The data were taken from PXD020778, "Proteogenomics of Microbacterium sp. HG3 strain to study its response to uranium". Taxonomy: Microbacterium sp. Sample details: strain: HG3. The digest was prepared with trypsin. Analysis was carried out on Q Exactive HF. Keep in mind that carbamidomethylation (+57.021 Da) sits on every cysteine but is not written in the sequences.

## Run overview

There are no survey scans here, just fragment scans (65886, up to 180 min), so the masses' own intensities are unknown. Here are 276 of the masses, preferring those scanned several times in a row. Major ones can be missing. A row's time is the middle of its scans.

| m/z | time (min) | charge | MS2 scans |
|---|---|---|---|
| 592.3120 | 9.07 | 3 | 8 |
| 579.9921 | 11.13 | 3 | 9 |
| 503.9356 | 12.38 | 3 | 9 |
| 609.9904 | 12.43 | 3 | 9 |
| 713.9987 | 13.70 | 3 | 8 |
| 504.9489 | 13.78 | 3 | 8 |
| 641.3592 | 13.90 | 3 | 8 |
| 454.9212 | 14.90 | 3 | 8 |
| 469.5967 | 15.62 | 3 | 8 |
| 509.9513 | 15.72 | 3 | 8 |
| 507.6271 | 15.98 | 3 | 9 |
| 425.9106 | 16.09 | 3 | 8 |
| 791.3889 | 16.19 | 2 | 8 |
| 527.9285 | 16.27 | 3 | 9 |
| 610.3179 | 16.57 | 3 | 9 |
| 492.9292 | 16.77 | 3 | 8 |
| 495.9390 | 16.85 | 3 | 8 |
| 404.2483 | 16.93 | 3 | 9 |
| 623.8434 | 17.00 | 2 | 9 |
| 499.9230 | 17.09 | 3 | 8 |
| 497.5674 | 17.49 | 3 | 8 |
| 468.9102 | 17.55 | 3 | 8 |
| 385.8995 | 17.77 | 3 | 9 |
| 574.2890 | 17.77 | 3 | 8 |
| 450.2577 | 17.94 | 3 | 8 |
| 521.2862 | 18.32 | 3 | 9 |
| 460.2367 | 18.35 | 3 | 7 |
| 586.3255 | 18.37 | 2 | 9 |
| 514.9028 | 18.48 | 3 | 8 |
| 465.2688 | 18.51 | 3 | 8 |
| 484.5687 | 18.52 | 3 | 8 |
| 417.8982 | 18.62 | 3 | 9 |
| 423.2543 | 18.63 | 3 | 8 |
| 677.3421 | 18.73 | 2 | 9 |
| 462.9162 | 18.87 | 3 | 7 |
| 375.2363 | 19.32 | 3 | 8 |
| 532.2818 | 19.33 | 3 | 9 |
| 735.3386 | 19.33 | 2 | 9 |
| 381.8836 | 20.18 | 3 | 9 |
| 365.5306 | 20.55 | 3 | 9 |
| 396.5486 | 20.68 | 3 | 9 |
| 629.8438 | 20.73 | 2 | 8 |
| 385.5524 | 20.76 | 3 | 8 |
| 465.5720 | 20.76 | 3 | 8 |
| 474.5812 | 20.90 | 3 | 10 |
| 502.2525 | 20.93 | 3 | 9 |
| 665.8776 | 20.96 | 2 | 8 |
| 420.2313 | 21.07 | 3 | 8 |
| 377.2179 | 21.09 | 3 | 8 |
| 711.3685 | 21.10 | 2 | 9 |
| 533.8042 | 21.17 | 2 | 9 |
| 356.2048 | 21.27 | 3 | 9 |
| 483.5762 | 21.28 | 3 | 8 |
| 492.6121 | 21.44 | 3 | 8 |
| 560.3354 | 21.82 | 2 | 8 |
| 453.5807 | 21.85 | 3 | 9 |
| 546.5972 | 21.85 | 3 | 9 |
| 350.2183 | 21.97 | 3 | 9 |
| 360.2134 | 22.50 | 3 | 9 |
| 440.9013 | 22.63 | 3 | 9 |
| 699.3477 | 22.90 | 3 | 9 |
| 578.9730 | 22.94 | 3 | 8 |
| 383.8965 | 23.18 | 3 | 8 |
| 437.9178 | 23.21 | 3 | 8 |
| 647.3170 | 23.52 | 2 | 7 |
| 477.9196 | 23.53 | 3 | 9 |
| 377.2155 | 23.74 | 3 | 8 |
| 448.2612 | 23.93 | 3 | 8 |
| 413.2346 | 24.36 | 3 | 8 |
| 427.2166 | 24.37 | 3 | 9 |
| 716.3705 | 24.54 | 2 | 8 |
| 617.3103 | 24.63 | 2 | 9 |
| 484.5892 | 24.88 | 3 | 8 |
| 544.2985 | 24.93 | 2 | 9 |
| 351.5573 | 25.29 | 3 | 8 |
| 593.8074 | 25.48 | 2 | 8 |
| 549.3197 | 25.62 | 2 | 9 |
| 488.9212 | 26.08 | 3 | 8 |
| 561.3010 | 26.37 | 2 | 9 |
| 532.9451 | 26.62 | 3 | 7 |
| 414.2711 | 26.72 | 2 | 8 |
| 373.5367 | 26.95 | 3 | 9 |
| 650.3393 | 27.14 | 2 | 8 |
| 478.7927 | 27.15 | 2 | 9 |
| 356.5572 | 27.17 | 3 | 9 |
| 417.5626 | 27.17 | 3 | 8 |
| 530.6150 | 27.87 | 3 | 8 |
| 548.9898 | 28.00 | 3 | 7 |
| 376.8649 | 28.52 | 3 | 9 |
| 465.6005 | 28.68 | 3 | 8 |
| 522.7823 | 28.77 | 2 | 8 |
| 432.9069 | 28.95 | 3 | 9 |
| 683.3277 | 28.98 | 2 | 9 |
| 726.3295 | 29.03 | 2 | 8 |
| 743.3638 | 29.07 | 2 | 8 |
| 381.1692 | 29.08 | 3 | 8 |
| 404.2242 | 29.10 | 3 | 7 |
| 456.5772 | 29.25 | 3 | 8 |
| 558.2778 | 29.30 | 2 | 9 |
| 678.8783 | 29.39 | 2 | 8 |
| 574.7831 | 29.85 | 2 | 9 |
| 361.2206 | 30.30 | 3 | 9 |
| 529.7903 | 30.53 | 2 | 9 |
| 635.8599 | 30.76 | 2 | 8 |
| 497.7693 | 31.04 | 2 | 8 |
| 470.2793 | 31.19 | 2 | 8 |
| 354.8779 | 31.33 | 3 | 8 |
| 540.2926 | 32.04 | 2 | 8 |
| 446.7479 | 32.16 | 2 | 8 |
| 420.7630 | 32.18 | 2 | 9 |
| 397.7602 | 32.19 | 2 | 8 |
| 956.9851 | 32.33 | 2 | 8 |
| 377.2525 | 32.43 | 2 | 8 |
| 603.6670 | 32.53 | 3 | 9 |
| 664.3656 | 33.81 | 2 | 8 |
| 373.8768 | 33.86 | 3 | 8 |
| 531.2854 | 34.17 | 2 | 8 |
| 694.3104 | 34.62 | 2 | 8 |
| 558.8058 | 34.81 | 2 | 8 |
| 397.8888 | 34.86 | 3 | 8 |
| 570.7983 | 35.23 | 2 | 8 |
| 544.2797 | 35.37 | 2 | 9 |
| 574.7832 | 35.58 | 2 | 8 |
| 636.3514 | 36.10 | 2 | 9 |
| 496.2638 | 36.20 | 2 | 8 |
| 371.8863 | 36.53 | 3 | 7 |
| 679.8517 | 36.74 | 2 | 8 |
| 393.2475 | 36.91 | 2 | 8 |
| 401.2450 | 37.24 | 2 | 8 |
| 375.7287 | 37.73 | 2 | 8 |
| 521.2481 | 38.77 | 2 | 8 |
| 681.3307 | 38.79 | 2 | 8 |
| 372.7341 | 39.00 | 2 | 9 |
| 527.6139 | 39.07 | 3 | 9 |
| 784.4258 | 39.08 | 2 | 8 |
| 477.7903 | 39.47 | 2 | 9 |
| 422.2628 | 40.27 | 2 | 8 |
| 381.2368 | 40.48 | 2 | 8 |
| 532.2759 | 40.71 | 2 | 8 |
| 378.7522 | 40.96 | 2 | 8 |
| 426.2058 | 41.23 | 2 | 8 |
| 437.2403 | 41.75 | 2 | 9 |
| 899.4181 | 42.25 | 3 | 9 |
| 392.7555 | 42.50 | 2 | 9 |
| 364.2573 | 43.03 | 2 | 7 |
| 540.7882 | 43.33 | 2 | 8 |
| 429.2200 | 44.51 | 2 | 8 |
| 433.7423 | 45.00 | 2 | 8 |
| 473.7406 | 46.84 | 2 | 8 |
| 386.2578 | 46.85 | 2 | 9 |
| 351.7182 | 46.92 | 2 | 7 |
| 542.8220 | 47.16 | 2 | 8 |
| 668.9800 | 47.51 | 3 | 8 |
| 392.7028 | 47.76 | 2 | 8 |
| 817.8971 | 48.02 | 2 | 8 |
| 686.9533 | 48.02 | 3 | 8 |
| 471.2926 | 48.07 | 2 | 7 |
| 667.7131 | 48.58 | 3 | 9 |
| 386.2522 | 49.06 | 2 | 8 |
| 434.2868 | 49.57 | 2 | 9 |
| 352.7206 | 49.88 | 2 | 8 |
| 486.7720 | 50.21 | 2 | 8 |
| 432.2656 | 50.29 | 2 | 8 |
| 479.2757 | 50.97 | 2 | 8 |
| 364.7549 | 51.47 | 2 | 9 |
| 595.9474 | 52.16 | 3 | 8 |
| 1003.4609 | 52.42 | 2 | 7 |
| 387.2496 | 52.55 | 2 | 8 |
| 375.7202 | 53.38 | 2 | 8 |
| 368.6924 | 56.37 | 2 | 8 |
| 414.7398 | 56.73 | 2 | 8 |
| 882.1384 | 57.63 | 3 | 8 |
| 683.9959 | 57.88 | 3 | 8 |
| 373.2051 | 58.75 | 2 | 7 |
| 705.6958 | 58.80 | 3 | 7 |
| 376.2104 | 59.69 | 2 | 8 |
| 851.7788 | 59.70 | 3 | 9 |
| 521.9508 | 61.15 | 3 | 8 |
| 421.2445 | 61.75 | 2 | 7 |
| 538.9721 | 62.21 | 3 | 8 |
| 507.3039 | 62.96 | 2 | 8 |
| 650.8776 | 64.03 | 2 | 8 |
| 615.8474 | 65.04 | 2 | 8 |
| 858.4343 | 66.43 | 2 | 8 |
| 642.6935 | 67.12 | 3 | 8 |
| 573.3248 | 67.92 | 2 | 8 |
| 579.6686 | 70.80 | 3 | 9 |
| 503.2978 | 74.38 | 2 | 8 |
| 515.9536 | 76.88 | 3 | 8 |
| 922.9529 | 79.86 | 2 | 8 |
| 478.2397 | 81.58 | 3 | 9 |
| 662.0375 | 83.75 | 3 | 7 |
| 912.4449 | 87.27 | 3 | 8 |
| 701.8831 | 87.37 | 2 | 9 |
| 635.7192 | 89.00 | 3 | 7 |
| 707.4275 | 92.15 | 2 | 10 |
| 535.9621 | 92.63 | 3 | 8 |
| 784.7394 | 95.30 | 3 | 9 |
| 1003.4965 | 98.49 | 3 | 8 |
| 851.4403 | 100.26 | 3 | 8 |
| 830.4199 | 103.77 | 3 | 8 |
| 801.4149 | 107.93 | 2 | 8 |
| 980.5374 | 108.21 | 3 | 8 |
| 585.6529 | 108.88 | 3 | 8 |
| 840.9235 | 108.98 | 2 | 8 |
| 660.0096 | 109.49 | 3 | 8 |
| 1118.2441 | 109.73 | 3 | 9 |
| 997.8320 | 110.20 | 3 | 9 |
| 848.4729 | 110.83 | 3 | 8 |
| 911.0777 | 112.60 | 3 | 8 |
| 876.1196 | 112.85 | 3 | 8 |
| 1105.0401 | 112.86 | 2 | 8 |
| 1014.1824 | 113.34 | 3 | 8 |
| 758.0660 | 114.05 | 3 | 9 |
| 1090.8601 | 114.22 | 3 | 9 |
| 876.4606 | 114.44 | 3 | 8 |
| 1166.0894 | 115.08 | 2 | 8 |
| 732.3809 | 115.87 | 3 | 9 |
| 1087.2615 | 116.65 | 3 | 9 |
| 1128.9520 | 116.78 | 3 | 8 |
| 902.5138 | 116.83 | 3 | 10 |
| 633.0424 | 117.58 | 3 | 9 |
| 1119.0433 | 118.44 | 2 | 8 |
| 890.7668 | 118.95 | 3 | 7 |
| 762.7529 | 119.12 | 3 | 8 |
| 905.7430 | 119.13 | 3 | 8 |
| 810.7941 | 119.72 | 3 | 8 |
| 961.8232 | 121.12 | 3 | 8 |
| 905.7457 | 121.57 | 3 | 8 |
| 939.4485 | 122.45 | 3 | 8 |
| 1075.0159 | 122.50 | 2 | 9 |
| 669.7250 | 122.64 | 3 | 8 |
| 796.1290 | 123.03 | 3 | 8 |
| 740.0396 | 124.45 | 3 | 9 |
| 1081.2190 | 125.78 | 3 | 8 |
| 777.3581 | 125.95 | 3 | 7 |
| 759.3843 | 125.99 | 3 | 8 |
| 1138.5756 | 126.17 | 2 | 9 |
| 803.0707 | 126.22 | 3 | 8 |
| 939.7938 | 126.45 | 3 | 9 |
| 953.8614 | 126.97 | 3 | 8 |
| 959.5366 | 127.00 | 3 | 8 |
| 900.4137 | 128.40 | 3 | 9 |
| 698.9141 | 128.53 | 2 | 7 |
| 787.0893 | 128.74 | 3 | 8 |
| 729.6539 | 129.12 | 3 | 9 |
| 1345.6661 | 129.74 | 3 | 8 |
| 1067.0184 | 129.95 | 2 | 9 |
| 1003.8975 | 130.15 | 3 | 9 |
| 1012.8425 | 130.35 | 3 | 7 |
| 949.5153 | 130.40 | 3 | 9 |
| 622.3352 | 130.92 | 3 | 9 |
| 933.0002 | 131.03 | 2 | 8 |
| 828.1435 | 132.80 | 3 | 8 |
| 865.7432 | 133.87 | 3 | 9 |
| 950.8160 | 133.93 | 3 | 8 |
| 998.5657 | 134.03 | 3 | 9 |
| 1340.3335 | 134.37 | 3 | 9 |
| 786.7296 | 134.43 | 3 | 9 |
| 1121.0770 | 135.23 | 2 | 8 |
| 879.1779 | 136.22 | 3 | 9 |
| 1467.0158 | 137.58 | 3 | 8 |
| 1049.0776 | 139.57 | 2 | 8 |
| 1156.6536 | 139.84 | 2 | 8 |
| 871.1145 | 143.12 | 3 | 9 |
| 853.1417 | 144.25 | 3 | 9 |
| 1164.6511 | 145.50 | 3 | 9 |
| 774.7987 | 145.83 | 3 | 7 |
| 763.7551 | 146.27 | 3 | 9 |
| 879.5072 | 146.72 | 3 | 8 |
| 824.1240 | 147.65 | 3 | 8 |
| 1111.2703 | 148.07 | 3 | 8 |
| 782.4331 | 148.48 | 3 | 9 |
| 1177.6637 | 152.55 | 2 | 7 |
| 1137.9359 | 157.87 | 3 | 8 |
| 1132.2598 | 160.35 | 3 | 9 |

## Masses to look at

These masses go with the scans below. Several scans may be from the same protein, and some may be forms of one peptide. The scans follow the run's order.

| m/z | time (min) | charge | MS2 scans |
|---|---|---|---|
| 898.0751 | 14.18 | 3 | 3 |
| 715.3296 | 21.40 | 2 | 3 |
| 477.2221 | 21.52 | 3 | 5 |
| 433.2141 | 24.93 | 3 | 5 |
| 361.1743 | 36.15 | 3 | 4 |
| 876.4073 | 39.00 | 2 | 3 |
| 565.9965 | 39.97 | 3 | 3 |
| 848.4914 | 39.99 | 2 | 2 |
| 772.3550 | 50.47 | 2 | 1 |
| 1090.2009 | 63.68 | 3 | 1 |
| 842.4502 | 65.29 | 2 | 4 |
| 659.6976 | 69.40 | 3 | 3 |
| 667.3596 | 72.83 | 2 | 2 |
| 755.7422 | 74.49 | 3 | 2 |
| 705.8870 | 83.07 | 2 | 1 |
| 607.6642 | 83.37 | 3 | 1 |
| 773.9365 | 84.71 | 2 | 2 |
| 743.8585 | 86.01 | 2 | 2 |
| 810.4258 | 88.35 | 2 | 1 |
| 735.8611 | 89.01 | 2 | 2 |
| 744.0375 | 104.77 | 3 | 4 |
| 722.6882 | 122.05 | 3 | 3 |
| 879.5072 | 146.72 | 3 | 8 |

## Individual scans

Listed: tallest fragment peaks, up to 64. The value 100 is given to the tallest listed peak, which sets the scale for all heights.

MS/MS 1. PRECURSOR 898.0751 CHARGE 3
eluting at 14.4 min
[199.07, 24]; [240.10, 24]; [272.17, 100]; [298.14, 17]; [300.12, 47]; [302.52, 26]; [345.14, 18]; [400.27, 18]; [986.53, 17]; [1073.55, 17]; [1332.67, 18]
Best candidate: TSEQSVEPEASSEEESSPETTAKPR
Reliability: tentative, 60%
Fragment ions: 272.17 is y2, 298.14 is PEA internal, 300.12 is b3-H2O, 345.14 is SEQ internal, 400.27 is y3, 986.53 is y9, 1073.55 is y10

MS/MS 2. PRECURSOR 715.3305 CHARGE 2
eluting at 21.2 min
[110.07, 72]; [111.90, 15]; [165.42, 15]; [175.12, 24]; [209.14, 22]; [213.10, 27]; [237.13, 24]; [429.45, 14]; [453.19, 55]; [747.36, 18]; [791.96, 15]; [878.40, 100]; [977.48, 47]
Best candidate: WEHVMSEQVER
Reliability: fairly confident, 90%
Fragment ions: 110.07 is imm H, 175.12 is y1, 209.14 is HV-CO internal, 237.13 is HV internal, 453.19 is b3, 747.36 is y6, 878.40 is y7, 977.48 is y8

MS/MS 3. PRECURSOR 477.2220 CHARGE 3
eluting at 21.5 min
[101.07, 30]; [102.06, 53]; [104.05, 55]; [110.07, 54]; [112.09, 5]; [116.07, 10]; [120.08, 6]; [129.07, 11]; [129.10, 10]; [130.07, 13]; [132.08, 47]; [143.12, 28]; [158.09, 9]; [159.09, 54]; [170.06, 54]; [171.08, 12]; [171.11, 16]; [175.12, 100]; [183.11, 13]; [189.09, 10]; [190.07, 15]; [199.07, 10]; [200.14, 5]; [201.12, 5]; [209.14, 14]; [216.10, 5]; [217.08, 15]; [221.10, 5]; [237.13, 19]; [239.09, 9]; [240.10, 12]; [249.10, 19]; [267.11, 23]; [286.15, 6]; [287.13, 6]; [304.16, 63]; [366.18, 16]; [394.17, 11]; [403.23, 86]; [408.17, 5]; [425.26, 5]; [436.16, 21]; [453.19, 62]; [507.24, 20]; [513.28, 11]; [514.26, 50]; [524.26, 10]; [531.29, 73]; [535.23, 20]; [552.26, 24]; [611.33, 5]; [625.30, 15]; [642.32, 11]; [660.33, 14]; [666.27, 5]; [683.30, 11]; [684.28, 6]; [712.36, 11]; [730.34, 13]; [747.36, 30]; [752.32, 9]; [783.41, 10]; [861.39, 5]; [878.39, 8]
Same neutral mass as scan 2, in a different charge state and at about the same time. Shared peaks include scan 2's b3, y1 and y6.
Best candidate: WEHVMSEQVER
Reliability: confident, 99%
Fragment ions: 101.07 is imm Q, 102.06 is imm E, 104.05 is imm M, 110.07 is imm H, 112.09 is imm R-NH3, 158.09 is y1-NH3, 159.09 is imm W, 175.12 is y1, 189.09 is SE-CO internal, 199.07 is SE-H2O internal, 209.14 is HV-CO internal, 217.08 is SE internal, 237.13 is HV internal, 249.10 is EH-H2O internal, 267.11 is EH internal, 286.15 is y2-H2O, 287.13 is y2-NH3, 304.16 is y2, 366.18 is EHV internal, 403.23 is y3, 453.19 is b3, 513.28 is y4-H2O, 514.26 is y4-NH3, 524.26 is a4, 531.29 is y4, 552.26 is b4, 642.32 is y5-H2O, 660.33 is y5, 683.30 is b5, 730.34 is y6-NH3, 747.36 is y6, 752.32 is b6-H2O

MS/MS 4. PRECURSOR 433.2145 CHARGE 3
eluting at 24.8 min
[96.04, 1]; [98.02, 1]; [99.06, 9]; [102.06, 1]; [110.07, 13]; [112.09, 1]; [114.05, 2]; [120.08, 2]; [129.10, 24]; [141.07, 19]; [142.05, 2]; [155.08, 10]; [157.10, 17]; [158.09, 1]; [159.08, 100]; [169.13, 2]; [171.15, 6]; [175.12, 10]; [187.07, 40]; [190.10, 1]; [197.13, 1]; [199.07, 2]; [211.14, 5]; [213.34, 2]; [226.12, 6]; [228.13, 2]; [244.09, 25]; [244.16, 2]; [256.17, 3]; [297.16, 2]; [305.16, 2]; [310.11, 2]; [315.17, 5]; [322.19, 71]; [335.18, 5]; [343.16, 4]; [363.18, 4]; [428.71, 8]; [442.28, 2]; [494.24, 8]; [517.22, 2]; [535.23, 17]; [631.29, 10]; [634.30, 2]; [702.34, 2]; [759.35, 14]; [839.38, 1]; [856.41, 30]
Best candidate: DAGVVPGAHGDFR
Reliability: confident, 99%
Fragment ions: 110.07 is imm H, 112.09 is imm R-NH3, 120.08 is imm F, 129.10 is GV-CO internal, 155.08 is PG internal, 157.10 is GV internal, 158.09 is y1-NH3, 159.08 is a2, 169.13 is VP-CO internal, 175.12 is y1, 187.07 is b2, 197.13 is VP internal, 226.12 is PGA internal, 228.13 is AGV internal, 244.09 is b3, 256.17 is GVV internal, 305.16 is y2-NH3, 310.11 is HGD internal, 315.17 is a4, 322.19 is y2, 343.16 is b4, 363.18 is PGAH internal, 428.71 is y8^2, 494.24 is y4, 535.23 is PGAHGD internal, 631.29 is y5, 702.34 is y6, 759.35 is y7, 839.38 is y8-NH3, 856.41 is y8

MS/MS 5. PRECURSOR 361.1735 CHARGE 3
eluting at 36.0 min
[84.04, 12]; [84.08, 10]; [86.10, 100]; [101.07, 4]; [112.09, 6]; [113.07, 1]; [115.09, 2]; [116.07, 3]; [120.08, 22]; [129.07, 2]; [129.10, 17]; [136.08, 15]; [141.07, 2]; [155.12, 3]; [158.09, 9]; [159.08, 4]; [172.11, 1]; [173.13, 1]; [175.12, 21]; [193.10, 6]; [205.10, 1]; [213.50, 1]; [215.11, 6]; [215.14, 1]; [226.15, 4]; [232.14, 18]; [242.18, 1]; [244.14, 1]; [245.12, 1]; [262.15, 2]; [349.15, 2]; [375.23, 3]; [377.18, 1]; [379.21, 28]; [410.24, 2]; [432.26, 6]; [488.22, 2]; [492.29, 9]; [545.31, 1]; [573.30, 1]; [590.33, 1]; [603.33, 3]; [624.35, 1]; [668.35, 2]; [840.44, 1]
Best candidate: unassigned

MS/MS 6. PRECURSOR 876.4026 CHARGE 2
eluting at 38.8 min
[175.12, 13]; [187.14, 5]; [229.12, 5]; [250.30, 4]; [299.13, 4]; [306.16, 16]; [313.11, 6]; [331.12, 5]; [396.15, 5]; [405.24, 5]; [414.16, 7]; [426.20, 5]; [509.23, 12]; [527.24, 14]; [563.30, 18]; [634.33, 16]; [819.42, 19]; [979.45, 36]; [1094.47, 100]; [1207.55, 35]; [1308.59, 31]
Best candidate: LDGGTTIDCGQAGTVMR
Reliability: confident, 99%
Fragment ions: 175.12 is y1, 229.12 is b2, 306.16 is y2, 331.12 is DGGT internal, 405.24 is y3, 426.20 is b5-H2O, 527.24 is b6-H2O, 563.30 is y5, 634.33 is y6, 819.42 is y8, 979.45 is y9, 1094.47 is y10, 1207.55 is y11, 1308.59 is y12

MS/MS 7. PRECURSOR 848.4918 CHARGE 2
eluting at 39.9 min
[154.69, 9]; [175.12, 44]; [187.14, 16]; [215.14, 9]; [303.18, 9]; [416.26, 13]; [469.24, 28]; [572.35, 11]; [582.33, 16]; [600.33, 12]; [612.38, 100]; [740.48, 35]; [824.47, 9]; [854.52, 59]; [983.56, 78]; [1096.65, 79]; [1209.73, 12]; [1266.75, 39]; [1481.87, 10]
Best candidate: LTGGTGLLENKPVLQR
Reliability: confident, 99%
Fragment ions: 175.12 is y1, 187.14 is a2, 215.14 is b2, 303.18 is y2, 416.26 is y3, 469.24 is b6-H2O, 582.33 is b7-H2O, 600.33 is b7, 612.38 is y5, 740.48 is y6, 854.52 is y7, 983.56 is y8, 1096.65 is y9, 1209.73 is y10, 1266.75 is y11

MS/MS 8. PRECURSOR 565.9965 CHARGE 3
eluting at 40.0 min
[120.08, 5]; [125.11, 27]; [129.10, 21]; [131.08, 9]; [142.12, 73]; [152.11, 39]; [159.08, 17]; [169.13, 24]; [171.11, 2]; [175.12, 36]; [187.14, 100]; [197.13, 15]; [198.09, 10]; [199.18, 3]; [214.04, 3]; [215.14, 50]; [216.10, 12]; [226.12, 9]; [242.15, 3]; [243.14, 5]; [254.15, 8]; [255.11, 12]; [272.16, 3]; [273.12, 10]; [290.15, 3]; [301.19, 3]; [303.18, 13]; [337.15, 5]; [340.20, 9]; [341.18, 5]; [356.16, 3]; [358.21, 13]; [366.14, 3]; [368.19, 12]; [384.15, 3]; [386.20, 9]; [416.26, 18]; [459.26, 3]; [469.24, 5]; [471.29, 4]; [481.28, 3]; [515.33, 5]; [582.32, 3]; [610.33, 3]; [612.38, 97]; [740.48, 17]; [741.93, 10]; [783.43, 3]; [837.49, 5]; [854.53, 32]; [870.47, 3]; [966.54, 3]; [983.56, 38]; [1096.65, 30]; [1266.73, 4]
Same neutral mass as scan 7, at another charge and at about the same time. Recurring here: scan 7's y1, y2, y3, y5, y6, y7, y8 and y9.
Best candidate: LTGGTGLLENKPVLQR
Reliability: confident, 99%
Fragment ions: 131.08 is TG-CO internal, 159.08 is TG internal, 171.11 is GL internal, 175.12 is y1, 187.14 is a2, 197.13 is b2-H2O, 198.09 is TGG-H2O internal, 215.14 is b2, 216.10 is TGG internal, 242.15 is LQ internal, 254.15 is b3-H2O, 272.16 is b3, 273.12 is GGTG internal, 303.18 is y2, 340.20 is NKP internal, 416.26 is y3, 469.24 is b6-H2O, 515.33 is y4, 582.32 is b7-H2O, 612.38 is y5, 740.48 is y6, 783.43 is y15-NH3^2, 837.49 is y7-NH3, 854.53 is y7, 966.54 is y8-NH3, 983.56 is y8, 1096.65 is y9

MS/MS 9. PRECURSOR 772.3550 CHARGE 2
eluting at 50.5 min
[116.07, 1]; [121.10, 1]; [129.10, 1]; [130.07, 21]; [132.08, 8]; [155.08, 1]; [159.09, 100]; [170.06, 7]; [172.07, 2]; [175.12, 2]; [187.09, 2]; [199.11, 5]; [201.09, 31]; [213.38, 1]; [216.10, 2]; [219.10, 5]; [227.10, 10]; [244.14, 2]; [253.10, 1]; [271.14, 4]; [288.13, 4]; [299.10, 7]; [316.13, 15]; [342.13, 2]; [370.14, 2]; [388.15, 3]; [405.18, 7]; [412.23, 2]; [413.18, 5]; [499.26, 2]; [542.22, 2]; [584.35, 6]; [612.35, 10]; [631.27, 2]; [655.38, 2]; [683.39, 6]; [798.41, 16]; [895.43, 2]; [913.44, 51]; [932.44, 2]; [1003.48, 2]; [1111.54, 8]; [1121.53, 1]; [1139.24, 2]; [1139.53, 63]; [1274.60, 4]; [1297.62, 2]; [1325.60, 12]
Best candidate: RSPASIADDPEWEA
Reliability: confident, 99%
Fragment ions: 159.09 is imm W, 199.11 is PE-CO internal, 201.09 is y2-H2O, 219.10 is y2, 227.10 is PE internal, 244.14 is b2, 288.13 is EW-CO internal, 316.13 is EW internal, 342.13 is DPE internal, 405.18 is y3, 412.23 is b4, 413.18 is PEW internal, 499.26 is b5, 542.22 is PEWE internal, 584.35 is a6, 612.35 is b6, 631.27 is y5, 683.39 is b7, 798.41 is b8, 895.43 is b9-H2O, 913.44 is b9, 1111.54 is a11, 1121.53 is b11-H2O, 1139.53 is b11
Likely interfering peptide: NGVAEAAIDAANDASR/2 at m/z 772.86, with 172.07 is b2, 175.12 is y1, 271.14 is b3, 932.44 is y9, 1003.48 is y10, 1274.60 is y13

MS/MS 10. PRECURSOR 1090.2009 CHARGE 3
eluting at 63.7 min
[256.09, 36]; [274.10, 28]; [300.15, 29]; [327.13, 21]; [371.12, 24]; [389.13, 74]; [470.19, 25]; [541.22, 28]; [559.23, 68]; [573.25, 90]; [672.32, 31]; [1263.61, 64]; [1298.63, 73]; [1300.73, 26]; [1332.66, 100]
Best candidate: AIDGTDVPVVAQ(+0.98)SICVHGDSPGSVAMAAETRR at M+1
Reliability: tentative, 40%
Other possibilities: AIDGTDVPVVAQSICVHGDSPGSVAMAAETRR at M+2, doubtful, 15%
A deamidated peptide is hard to tell from a heavier isotope of the unmodified one.
Fragment ions, assuming the first: 256.09 is DGT-H2O internal, 274.10 is DGT internal, 300.15 is b3, 389.13 is DGTD internal, 573.25 is b6, 672.32 is b7, 1298.63 is y25^2, 1332.66 is y13

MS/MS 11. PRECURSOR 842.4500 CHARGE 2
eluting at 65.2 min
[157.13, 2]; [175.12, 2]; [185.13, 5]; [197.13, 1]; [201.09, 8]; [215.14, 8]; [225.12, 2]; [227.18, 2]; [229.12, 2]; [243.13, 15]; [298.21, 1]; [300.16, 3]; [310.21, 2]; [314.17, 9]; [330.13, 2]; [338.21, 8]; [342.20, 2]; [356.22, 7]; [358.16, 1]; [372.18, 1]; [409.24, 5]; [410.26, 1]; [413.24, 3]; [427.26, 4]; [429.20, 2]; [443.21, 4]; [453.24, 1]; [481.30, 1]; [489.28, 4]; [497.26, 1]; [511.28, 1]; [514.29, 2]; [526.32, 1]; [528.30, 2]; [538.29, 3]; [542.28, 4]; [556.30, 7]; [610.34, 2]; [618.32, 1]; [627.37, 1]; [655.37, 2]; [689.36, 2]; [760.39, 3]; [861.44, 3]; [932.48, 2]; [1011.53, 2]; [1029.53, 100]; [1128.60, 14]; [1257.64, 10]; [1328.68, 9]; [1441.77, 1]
Best candidate: ELLAEVPATAAEGSGLR
Reliability: confident, 99%
Fragment ions: 157.13 is LA-CO internal, 175.12 is y1, 185.13 is LA internal, 197.13 is VP internal, 201.09 is AE internal, 215.14 is a2, 225.12 is b2-H2O, 227.18 is LL internal, 229.12 is EV internal, 243.13 is b2, 298.21 is LLA internal, 300.16 is AEV internal, 314.17 is LAE internal, 338.21 is b3-H2O, 356.22 is b3, 409.24 is b4-H2O, 413.24 is LAEV internal, 427.26 is b4, 489.28 is y5, 528.30 is a5, 538.29 is b5-H2O, 556.30 is b5, 618.32 is y6, 627.37 is a6, 655.37 is b6, 689.36 is y7, 760.39 is y8, 861.44 is y9, 932.48 is y10, 1011.53 is y11-H2O, 1029.53 is y11, 1128.60 is y12, 1257.64 is y13, 1328.68 is y14, 1441.77 is y15

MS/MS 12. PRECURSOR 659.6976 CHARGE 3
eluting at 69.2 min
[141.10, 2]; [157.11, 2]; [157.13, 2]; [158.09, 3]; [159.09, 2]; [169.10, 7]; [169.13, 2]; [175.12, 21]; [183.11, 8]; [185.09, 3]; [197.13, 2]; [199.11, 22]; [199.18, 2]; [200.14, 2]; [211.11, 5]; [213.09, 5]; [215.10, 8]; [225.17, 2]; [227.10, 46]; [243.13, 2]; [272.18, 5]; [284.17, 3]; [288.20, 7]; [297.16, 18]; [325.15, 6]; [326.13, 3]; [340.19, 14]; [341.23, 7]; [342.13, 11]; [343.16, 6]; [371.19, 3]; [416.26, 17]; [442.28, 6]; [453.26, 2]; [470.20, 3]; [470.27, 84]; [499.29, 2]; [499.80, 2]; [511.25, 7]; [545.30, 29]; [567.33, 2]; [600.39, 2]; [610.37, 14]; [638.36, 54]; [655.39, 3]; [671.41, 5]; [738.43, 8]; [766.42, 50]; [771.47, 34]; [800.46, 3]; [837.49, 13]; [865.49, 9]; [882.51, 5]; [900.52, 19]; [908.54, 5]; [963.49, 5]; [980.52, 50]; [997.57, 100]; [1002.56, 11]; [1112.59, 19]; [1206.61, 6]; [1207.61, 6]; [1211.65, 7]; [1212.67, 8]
Best candidate: RLAEPAQVDPELLEQLR
Reliability: confident, 99%
Fragment ions: 141.10 is PA-CO internal, 157.11 is y1-H2O, 158.09 is y1-NH3, 169.10 is PA internal, 175.12 is y1, 185.09 is DP-CO internal, 199.11 is EP-CO internal, 213.09 is DP internal, 215.10 is VD internal, 227.10 is EP internal, 243.13 is EL internal, 284.17 is b5^2, 288.20 is y2, 297.16 is PAQ internal, 340.19 is PEL internal, 341.23 is b3, 342.13 is DPE internal, 343.16 is QVD internal, 371.19 is LEQ internal, 416.26 is y3, 442.28 is a4, 470.27 is b4, 499.29 is y8^2, 511.25 is PAQVD internal, 545.30 is y4, 567.33 is b5, 610.37 is a6, 638.36 is b6, 738.43 is a7, 766.42 is b7, 771.47 is y6, 837.49 is a8, 865.49 is b8, 882.51 is y7-H2O, 900.52 is y7, 963.49 is b9-NH3, 980.52 is b9, 997.57 is y8, 1112.59 is y9, 1206.61 is b11, 1207.61 is b11 isotope, 1211.65 is y10, 1212.67 is y10 isotope

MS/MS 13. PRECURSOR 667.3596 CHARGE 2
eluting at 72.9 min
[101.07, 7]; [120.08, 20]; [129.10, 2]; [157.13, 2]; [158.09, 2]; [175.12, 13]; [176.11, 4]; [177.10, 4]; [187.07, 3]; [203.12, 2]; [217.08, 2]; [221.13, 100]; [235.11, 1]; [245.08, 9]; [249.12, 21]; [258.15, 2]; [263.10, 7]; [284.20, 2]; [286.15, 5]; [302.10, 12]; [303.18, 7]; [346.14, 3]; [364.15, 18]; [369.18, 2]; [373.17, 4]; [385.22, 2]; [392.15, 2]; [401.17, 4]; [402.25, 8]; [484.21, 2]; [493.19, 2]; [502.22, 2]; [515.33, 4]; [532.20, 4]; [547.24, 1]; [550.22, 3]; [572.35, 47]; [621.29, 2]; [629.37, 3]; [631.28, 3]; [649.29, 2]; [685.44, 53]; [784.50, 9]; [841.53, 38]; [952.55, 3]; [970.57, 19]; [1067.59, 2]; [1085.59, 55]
Best candidate: TFDEGVIGLVQR
Reliability: confident, 99%
Fragment ions: 101.07 is imm Q, 120.08 is imm F, 158.09 is y1-NH3, 175.12 is y1, 187.07 is EG internal, 217.08 is DE-CO internal, 221.13 is a2, 235.11 is FD-CO internal, 245.08 is DE internal, 249.12 is b2, 263.10 is FD internal, 284.20 is IGL internal, 286.15 is y2-NH3, 302.10 is DEG internal, 303.18 is y2, 346.14 is b3-H2O, 364.15 is b3, 385.22 is y3-NH3, 392.15 is FDE internal, 401.17 is DEGV internal, 402.25 is y3, 493.19 is b4, 515.33 is y4, 532.20 is b5-H2O, 550.22 is b5, 572.35 is y5, 621.29 is a6, 631.28 is b6-H2O, 649.29 is b6, 685.44 is y6, 784.50 is y7, 841.53 is y8, 952.55 is y9-H2O, 970.57 is y9, 1067.59 is y10-H2O, 1085.59 is y10

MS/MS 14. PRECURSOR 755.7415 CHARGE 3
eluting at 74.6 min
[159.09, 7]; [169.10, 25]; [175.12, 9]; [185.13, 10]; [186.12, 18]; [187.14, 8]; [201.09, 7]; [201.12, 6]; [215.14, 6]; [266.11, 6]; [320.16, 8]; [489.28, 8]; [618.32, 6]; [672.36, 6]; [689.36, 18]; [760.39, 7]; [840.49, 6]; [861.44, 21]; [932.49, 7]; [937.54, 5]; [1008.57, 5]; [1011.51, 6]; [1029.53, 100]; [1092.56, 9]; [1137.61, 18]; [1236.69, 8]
Against scan 11, this peptide measures about 581.32 Da heavier. The peaks in common include that scan's y1, y5, y6, y7, y8, y9, y10 and y11. Moved by the same mass: that scan's b3 to 937.54 (b9 here), b4 to 1008.57 (b10 here), b5 to 1137.61 (b11 here), b6 to 1236.69 (b12 here).
Best candidate: EGPLGKELLAEVPATAAEGSGLR
Reliability: confident, 99%
Fragment ions: 169.10 is PA internal, 175.12 is y1, 185.13 is LA internal, 186.12 is GK internal, 201.09 is AE internal, 266.11 is b3-H2O, 489.28 is y5, 618.32 is y6, 689.36 is y7, 760.39 is y8, 861.44 is y9, 932.49 is y10, 937.54 is b9, 1008.57 is b10, 1011.51 is y11-H2O, 1029.53 is y11, 1137.61 is b11, 1236.69 is b12

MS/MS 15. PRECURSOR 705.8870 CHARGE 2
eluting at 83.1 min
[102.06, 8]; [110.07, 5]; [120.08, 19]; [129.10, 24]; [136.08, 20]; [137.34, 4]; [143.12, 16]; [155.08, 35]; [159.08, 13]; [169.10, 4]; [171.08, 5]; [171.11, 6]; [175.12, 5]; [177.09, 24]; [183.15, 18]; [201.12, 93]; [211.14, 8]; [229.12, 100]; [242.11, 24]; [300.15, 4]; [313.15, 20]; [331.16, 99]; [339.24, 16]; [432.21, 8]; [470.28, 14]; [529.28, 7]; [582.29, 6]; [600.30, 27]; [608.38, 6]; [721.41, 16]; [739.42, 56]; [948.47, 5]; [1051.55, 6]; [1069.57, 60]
Best candidate: DLIPLKMPATPGSA
Reliability: fairly confident, 90%
Fragment ions: 155.08 is PG internal, 159.08 is y2-H2O, 169.10 is PA internal, 177.09 is y2, 183.15 is IP-CO internal, 201.12 is a2, 211.14 is IP internal, 229.12 is b2, 242.11 is PGS internal, 313.15 is y4-H2O, 331.16 is y4, 339.24 is PLK internal, 432.21 is y5, 470.28 is PLKM internal, 582.29 is y7-H2O, 600.30 is y7, 1051.55 is y11-H2O, 1069.57 is y11

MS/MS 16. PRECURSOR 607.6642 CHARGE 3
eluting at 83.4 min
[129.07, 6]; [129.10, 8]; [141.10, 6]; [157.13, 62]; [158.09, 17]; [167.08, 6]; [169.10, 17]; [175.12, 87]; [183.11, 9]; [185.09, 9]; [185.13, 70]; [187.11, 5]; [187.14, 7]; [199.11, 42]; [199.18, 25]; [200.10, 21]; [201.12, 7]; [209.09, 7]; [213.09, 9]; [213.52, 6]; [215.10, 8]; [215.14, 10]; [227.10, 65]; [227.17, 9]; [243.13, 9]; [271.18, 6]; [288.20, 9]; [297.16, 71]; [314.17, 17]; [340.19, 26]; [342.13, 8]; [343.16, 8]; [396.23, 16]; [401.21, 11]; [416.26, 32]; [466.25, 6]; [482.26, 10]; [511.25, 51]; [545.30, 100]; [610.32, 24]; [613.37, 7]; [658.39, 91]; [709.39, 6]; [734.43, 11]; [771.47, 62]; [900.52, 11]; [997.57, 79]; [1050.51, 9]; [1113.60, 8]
Against scan 12, this peptide measures about 156.10 Da lighter. The peaks in common include that scan's y1, y2, y3, y4, y6, y7 and y8. Shifted by that mass: scan 12's b3 to 185.13 (b2 here), b4 to 314.17 (b3 here), b6 to 482.26 (b5 here), b7 to 610.32 (b6 here), b8 to 709.39 (b7 here).
Best candidate: LAEPAQVDPELLEQLR
Reliability: confident, 99%
Fragment ions: 141.10 is PA-CO internal, 157.13 is a2, 158.09 is y1-NH3, 169.10 is PA internal, 175.12 is y1, 185.09 is DP-CO internal, 185.13 is b2, 187.11 is VD-CO internal, 199.11 is EP-CO internal, 199.18 is LL-CO internal, 200.10 is AQ internal, 209.09 is EP-H2O internal, 213.09 is DP internal, 215.10 is VD internal, 215.14 is EL-CO internal, 227.10 is EP internal, 227.17 is LL internal, 243.13 is EL internal, 271.18 is y2-NH3, 288.20 is y2, 297.16 is PAQ internal, 314.17 is b3, 340.19 is PEL internal, 342.13 is DPE internal, 343.16 is QVD internal, 396.23 is PAQV internal, 416.26 is y3, 482.26 is b5, 511.25 is PAQVD internal, 545.30 is y4, 610.32 is b6, 658.39 is y5, 709.39 is b7, 771.47 is y6, 900.52 is y7, 997.57 is y8, 1050.51 is b10

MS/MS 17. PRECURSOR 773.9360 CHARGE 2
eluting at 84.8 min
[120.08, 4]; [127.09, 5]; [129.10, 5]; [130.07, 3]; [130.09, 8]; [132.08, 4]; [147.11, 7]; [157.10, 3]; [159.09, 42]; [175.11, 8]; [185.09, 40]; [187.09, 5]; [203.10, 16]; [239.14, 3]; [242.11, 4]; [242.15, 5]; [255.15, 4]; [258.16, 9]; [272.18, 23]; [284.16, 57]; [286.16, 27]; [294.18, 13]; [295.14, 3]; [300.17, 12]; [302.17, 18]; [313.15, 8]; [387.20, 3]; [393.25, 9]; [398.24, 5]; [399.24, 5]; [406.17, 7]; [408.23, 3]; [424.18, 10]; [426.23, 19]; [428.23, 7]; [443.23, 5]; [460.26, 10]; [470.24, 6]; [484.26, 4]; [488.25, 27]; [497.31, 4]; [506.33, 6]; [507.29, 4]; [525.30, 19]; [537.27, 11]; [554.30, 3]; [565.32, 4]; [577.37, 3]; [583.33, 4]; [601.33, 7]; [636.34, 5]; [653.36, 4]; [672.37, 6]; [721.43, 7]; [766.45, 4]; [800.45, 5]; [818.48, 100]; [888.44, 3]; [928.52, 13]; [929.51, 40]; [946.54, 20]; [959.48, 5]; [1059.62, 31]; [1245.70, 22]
Best candidate: TTVWIQPGSALVFK
Reliability: confident, 99%
Fragment ions: 120.08 is imm F, 129.10 is y1-H2O, 130.09 is y1-NH3, 147.11 is y1, 159.09 is imm W, 175.11 is a2, 185.09 is b2-H2O, 203.10 is b2, 242.11 is PGS internal, 242.15 is IQ internal, 258.16 is VW-CO internal, 272.18 is WI-CO internal, 284.16 is b3-H2O, 286.16 is VW internal, 294.18 is y2, 300.17 is WI internal, 302.17 is b3, 313.15 is PGSA internal, 387.20 is TVW internal, 393.25 is y3, 399.24 is VWI internal, 426.23 is PGSAL internal, 428.23 is WIQ internal, 460.26 is a4, 470.24 is b4-H2O, 488.25 is b4, 506.33 is y4, 525.30 is PGSALV internal, 577.37 is y5, 583.33 is b5-H2O, 601.33 is b5, 721.43 is y7, 818.48 is y8, 928.52 is y9-H2O, 929.51 is y9-NH3, 946.54 is y9, 1059.62 is y10, 1245.70 is y11

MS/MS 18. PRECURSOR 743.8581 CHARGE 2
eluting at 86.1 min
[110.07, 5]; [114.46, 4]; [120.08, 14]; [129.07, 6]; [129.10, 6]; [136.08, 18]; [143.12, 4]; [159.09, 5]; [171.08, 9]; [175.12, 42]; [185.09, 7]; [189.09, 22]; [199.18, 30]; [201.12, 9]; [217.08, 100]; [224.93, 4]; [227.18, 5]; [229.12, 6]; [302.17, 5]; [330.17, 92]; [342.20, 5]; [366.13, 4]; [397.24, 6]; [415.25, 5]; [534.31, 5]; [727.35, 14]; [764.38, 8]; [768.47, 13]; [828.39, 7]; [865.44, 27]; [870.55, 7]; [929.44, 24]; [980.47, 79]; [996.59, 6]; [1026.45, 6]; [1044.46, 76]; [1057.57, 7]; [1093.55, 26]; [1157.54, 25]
Best candidate: TDLIDTTEM(+15.99)YLR
Reliability: confident, 99%
Fragment ions: 136.08 is imm Y, 175.12 is y1, 189.09 is a2, 199.18 is LI-CO internal, 201.12 is DL-CO internal, 217.08 is b2, 227.18 is LI internal, 229.12 is DL internal, 302.17 is a3, 330.17 is b3, 342.20 is DLI internal, 727.35 is y5, 828.39 is y6, 865.44 is y7-CH4SO, 929.44 is y7, 980.47 is y8-CH4SO, 1026.45 is y8-H2O, 1044.46 is y8, 1093.55 is y9-CH4SO, 1157.54 is y9

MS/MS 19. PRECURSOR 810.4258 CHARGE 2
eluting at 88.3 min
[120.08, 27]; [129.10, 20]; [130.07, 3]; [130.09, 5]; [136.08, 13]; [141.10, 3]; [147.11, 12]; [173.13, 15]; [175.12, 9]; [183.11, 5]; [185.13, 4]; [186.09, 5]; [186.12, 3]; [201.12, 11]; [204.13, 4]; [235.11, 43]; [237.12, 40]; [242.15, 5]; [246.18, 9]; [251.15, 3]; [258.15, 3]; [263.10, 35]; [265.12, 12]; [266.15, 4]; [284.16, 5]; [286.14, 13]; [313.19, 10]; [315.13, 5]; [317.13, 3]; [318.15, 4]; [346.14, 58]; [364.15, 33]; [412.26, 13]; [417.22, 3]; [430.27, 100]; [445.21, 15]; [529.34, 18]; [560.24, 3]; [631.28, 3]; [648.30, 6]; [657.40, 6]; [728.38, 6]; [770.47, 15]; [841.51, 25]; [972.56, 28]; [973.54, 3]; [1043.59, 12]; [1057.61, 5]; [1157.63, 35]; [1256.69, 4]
Best candidate: DFTVNAMALQVPSVK
Reliability: confident, 99%
Fragment ions: 120.08 is imm F, 129.10 is y1-H2O, 130.09 is y1-NH3, 147.11 is y1, 173.13 is TV-CO internal, 183.11 is TV-H2O internal, 185.13 is AL internal, 186.09 is NA internal, 201.12 is TV internal, 235.11 is a2, 242.15 is LQ internal, 246.18 is y2, 263.10 is b2, 313.19 is ALQ internal, 317.13 is NAM internal, 346.14 is b3-H2O, 364.15 is b3, 412.26 is y4-H2O, 430.27 is y4, 445.21 is b4-H2O, 529.34 is y5, 560.24 is b5-NH3, 631.28 is b6-NH3, 648.30 is b6, 657.40 is y6, 770.47 is y7, 841.51 is y8, 972.56 is y9, 1043.59 is y10, 1157.63 is y11, 1256.69 is y12

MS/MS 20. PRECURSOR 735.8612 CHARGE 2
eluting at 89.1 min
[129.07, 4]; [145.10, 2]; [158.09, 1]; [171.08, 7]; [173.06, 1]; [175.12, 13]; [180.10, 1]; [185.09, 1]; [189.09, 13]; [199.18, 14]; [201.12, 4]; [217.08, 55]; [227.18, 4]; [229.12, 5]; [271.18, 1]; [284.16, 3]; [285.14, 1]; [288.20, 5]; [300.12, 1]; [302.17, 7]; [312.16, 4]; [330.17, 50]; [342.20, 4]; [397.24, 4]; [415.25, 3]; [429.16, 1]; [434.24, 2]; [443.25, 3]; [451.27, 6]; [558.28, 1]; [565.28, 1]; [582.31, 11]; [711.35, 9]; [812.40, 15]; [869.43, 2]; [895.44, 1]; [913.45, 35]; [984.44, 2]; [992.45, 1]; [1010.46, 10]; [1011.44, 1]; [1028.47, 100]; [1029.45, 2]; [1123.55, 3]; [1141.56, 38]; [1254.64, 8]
Against scan 18, this peptide measures about 15.99 Da lighter. Recurring here: scan 18's b2, b3 and y1. Moved by the same mass: scan 18's y5 to 711.35, y6 to 812.40, y7 to 913.45, y8 to 1028.47, y9 to 1141.56.
Best candidate: TDLIDTTEMYLR
Reliability: confident, 99%
Fragment ions: 158.09 is y1-NH3, 175.12 is y1, 189.09 is a2, 199.18 is LI-CO internal, 201.12 is DL-CO internal, 217.08 is b2, 227.18 is LI internal, 229.12 is DL internal, 271.18 is y2-NH3, 288.20 is y2, 302.17 is a3, 312.16 is b3-H2O, 330.17 is b3, 342.20 is DLI internal, 415.25 is a4, 434.24 is y3-NH3, 443.25 is b4, 451.27 is y3, 558.28 is b5, 565.28 is y4-NH3, 582.31 is y4, 711.35 is y5, 812.40 is y6, 895.44 is y7-H2O, 913.45 is y7, 1010.46 is y8-H2O, 1011.44 is y8-NH3, 1028.47 is y8, 1123.55 is y9-H2O, 1141.56 is y9, 1254.64 is y10

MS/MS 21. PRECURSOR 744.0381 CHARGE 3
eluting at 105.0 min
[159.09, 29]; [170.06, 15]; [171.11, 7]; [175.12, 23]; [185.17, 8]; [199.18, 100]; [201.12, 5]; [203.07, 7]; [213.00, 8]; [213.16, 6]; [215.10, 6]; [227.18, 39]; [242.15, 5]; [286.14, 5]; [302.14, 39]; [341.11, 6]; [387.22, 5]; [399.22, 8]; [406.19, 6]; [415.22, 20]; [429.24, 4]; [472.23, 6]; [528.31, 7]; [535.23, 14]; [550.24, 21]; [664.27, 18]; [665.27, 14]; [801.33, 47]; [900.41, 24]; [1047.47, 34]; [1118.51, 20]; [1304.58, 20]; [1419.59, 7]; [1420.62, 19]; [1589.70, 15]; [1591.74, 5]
Best candidate: LLSDVIGLDWAFVHEEACR
Reliability: confident, 99%
Fragment ions: 159.09 is imm W, 171.11 is IG internal, 175.12 is y1, 185.17 is VI-CO internal, 199.18 is a2, 201.12 is LS internal, 203.07 is SD internal, 213.16 is VI internal, 215.10 is DV internal, 227.18 is b2, 286.14 is GLD internal, 302.14 is SDV internal, 399.22 is IGLD internal, 406.19 is y3, 415.22 is LSDV internal, 429.24 is b4, 528.31 is b5, 535.23 is y4, 664.27 is y5, 801.33 is y6, 900.41 is y7, 1047.47 is y8, 1118.51 is y9, 1304.58 is y10, 1419.59 is y11, 1589.70 is y13

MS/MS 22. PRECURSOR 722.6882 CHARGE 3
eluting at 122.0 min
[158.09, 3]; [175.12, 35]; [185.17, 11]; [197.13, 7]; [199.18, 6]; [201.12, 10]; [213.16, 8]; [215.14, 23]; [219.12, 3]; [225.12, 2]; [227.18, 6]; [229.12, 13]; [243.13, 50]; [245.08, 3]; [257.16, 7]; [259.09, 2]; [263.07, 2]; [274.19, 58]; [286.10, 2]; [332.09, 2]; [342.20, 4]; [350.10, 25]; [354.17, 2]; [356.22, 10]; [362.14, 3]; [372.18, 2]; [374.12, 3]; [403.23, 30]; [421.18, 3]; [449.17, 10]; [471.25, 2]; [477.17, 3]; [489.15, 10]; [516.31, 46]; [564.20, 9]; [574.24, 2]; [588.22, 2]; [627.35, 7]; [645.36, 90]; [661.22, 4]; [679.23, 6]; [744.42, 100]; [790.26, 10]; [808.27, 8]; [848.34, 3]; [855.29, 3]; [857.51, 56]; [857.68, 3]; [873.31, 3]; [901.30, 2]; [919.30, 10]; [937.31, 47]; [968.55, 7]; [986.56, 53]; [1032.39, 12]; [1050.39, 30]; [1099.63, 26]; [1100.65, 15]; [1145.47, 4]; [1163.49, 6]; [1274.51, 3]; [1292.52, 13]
Best candidate: no peptide assigned

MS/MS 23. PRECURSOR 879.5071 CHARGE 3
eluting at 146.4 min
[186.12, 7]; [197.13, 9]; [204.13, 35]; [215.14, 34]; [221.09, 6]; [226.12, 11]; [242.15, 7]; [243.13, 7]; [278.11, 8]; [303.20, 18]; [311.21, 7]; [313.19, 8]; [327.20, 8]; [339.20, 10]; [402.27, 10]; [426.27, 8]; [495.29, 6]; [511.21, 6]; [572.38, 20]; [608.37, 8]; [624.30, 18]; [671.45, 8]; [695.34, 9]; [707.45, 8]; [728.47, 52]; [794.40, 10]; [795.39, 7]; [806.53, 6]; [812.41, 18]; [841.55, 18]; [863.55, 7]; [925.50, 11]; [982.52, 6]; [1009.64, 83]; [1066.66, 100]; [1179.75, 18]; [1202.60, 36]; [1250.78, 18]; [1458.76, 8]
Best candidate: unknown

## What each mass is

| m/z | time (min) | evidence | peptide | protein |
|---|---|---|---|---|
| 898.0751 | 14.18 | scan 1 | TSEQSVEPEASSEEESSPETTAKPR (uncertain) | - |
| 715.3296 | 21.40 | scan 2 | WEHVMSEQVER | DtxR family transcriptional regulator (A0A4Y4B1N6) |
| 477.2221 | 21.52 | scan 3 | WEHVMSEQVER | DtxR family transcriptional regulator (A0A4Y4B1N6) |
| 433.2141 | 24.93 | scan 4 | DAGVVPGAHGDFR | DtxR family transcriptional regulator (A0A4Y4B1N6) |
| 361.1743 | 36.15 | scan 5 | unknown | - |
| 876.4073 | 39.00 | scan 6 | LDGGTTIDCGQAGTVMR | - |
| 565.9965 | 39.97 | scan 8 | LTGGTGLLENKPVLQR | - |
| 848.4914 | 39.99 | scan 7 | LTGGTGLLENKPVLQR | - |
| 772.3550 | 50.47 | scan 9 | RSPASIADDPEWEA | - |
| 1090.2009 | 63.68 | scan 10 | AIDGTDVPVVAQ(+0.98)SICVHGDSPGSVAMAAETRR at M+1 (only a guess) | - |
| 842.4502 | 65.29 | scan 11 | ELLAEVPATAAEGSGLR | DUF3710 domain-containing protein (A0AAD3X549) |
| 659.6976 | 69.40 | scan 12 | RLAEPAQVDPELLEQLR | DtxR family transcriptional regulator (A0A4Y4B1N6) |
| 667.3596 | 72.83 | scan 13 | TFDEGVIGLVQR | DtxR family transcriptional regulator (A0A4Y4B1N6) |
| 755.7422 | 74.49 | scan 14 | EGPLGKELLAEVPATAAEGSGLR | DUF3710 domain-containing protein (A0AAD3X549) |
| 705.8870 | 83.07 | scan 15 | DLIPLKMPATPGSA | DUF3710 domain-containing protein (A0AAD3X549) |
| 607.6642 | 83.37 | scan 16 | LAEPAQVDPELLEQLR | DtxR family transcriptional regulator (A0A4Y4B1N6) |
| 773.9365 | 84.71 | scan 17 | TTVWIQPGSALVFK | - |
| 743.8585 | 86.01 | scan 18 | TDLIDTTEM(+15.99)YLR | DtxR family transcriptional regulator (A0A4Y4B1N6) |
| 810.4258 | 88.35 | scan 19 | DFTVNAMALQVPSVK | - |
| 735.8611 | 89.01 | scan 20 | TDLIDTTEMYLR | DtxR family transcriptional regulator (A0A4Y4B1N6) |
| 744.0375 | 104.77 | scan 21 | LLSDVIGLDWAFVHEEACR | DtxR family transcriptional regulator (A0A4Y4B1N6) |
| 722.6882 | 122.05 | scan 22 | unknown | - |
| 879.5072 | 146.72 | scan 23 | unknown | - |

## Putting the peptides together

- Scans 2, 3, 4, 12, 13, 16, 18, 20 and 21: 7 peptides of DtxR family transcriptional regulator (F6W70_04060, A0A4Y4B1N6, Microbacterium maritypicum). These scans cover residues 2-13, 85-114, 145-156 and 170-199 of its 233 residues.
- Scans 11, 14 and 15: 3 peptides of DUF3710 domain-containing protein (F6W70_08860, A0AAD3X549, Microbacterium maritypicum). These scans cover residues 108-130 and 182-195 of its 195 residues.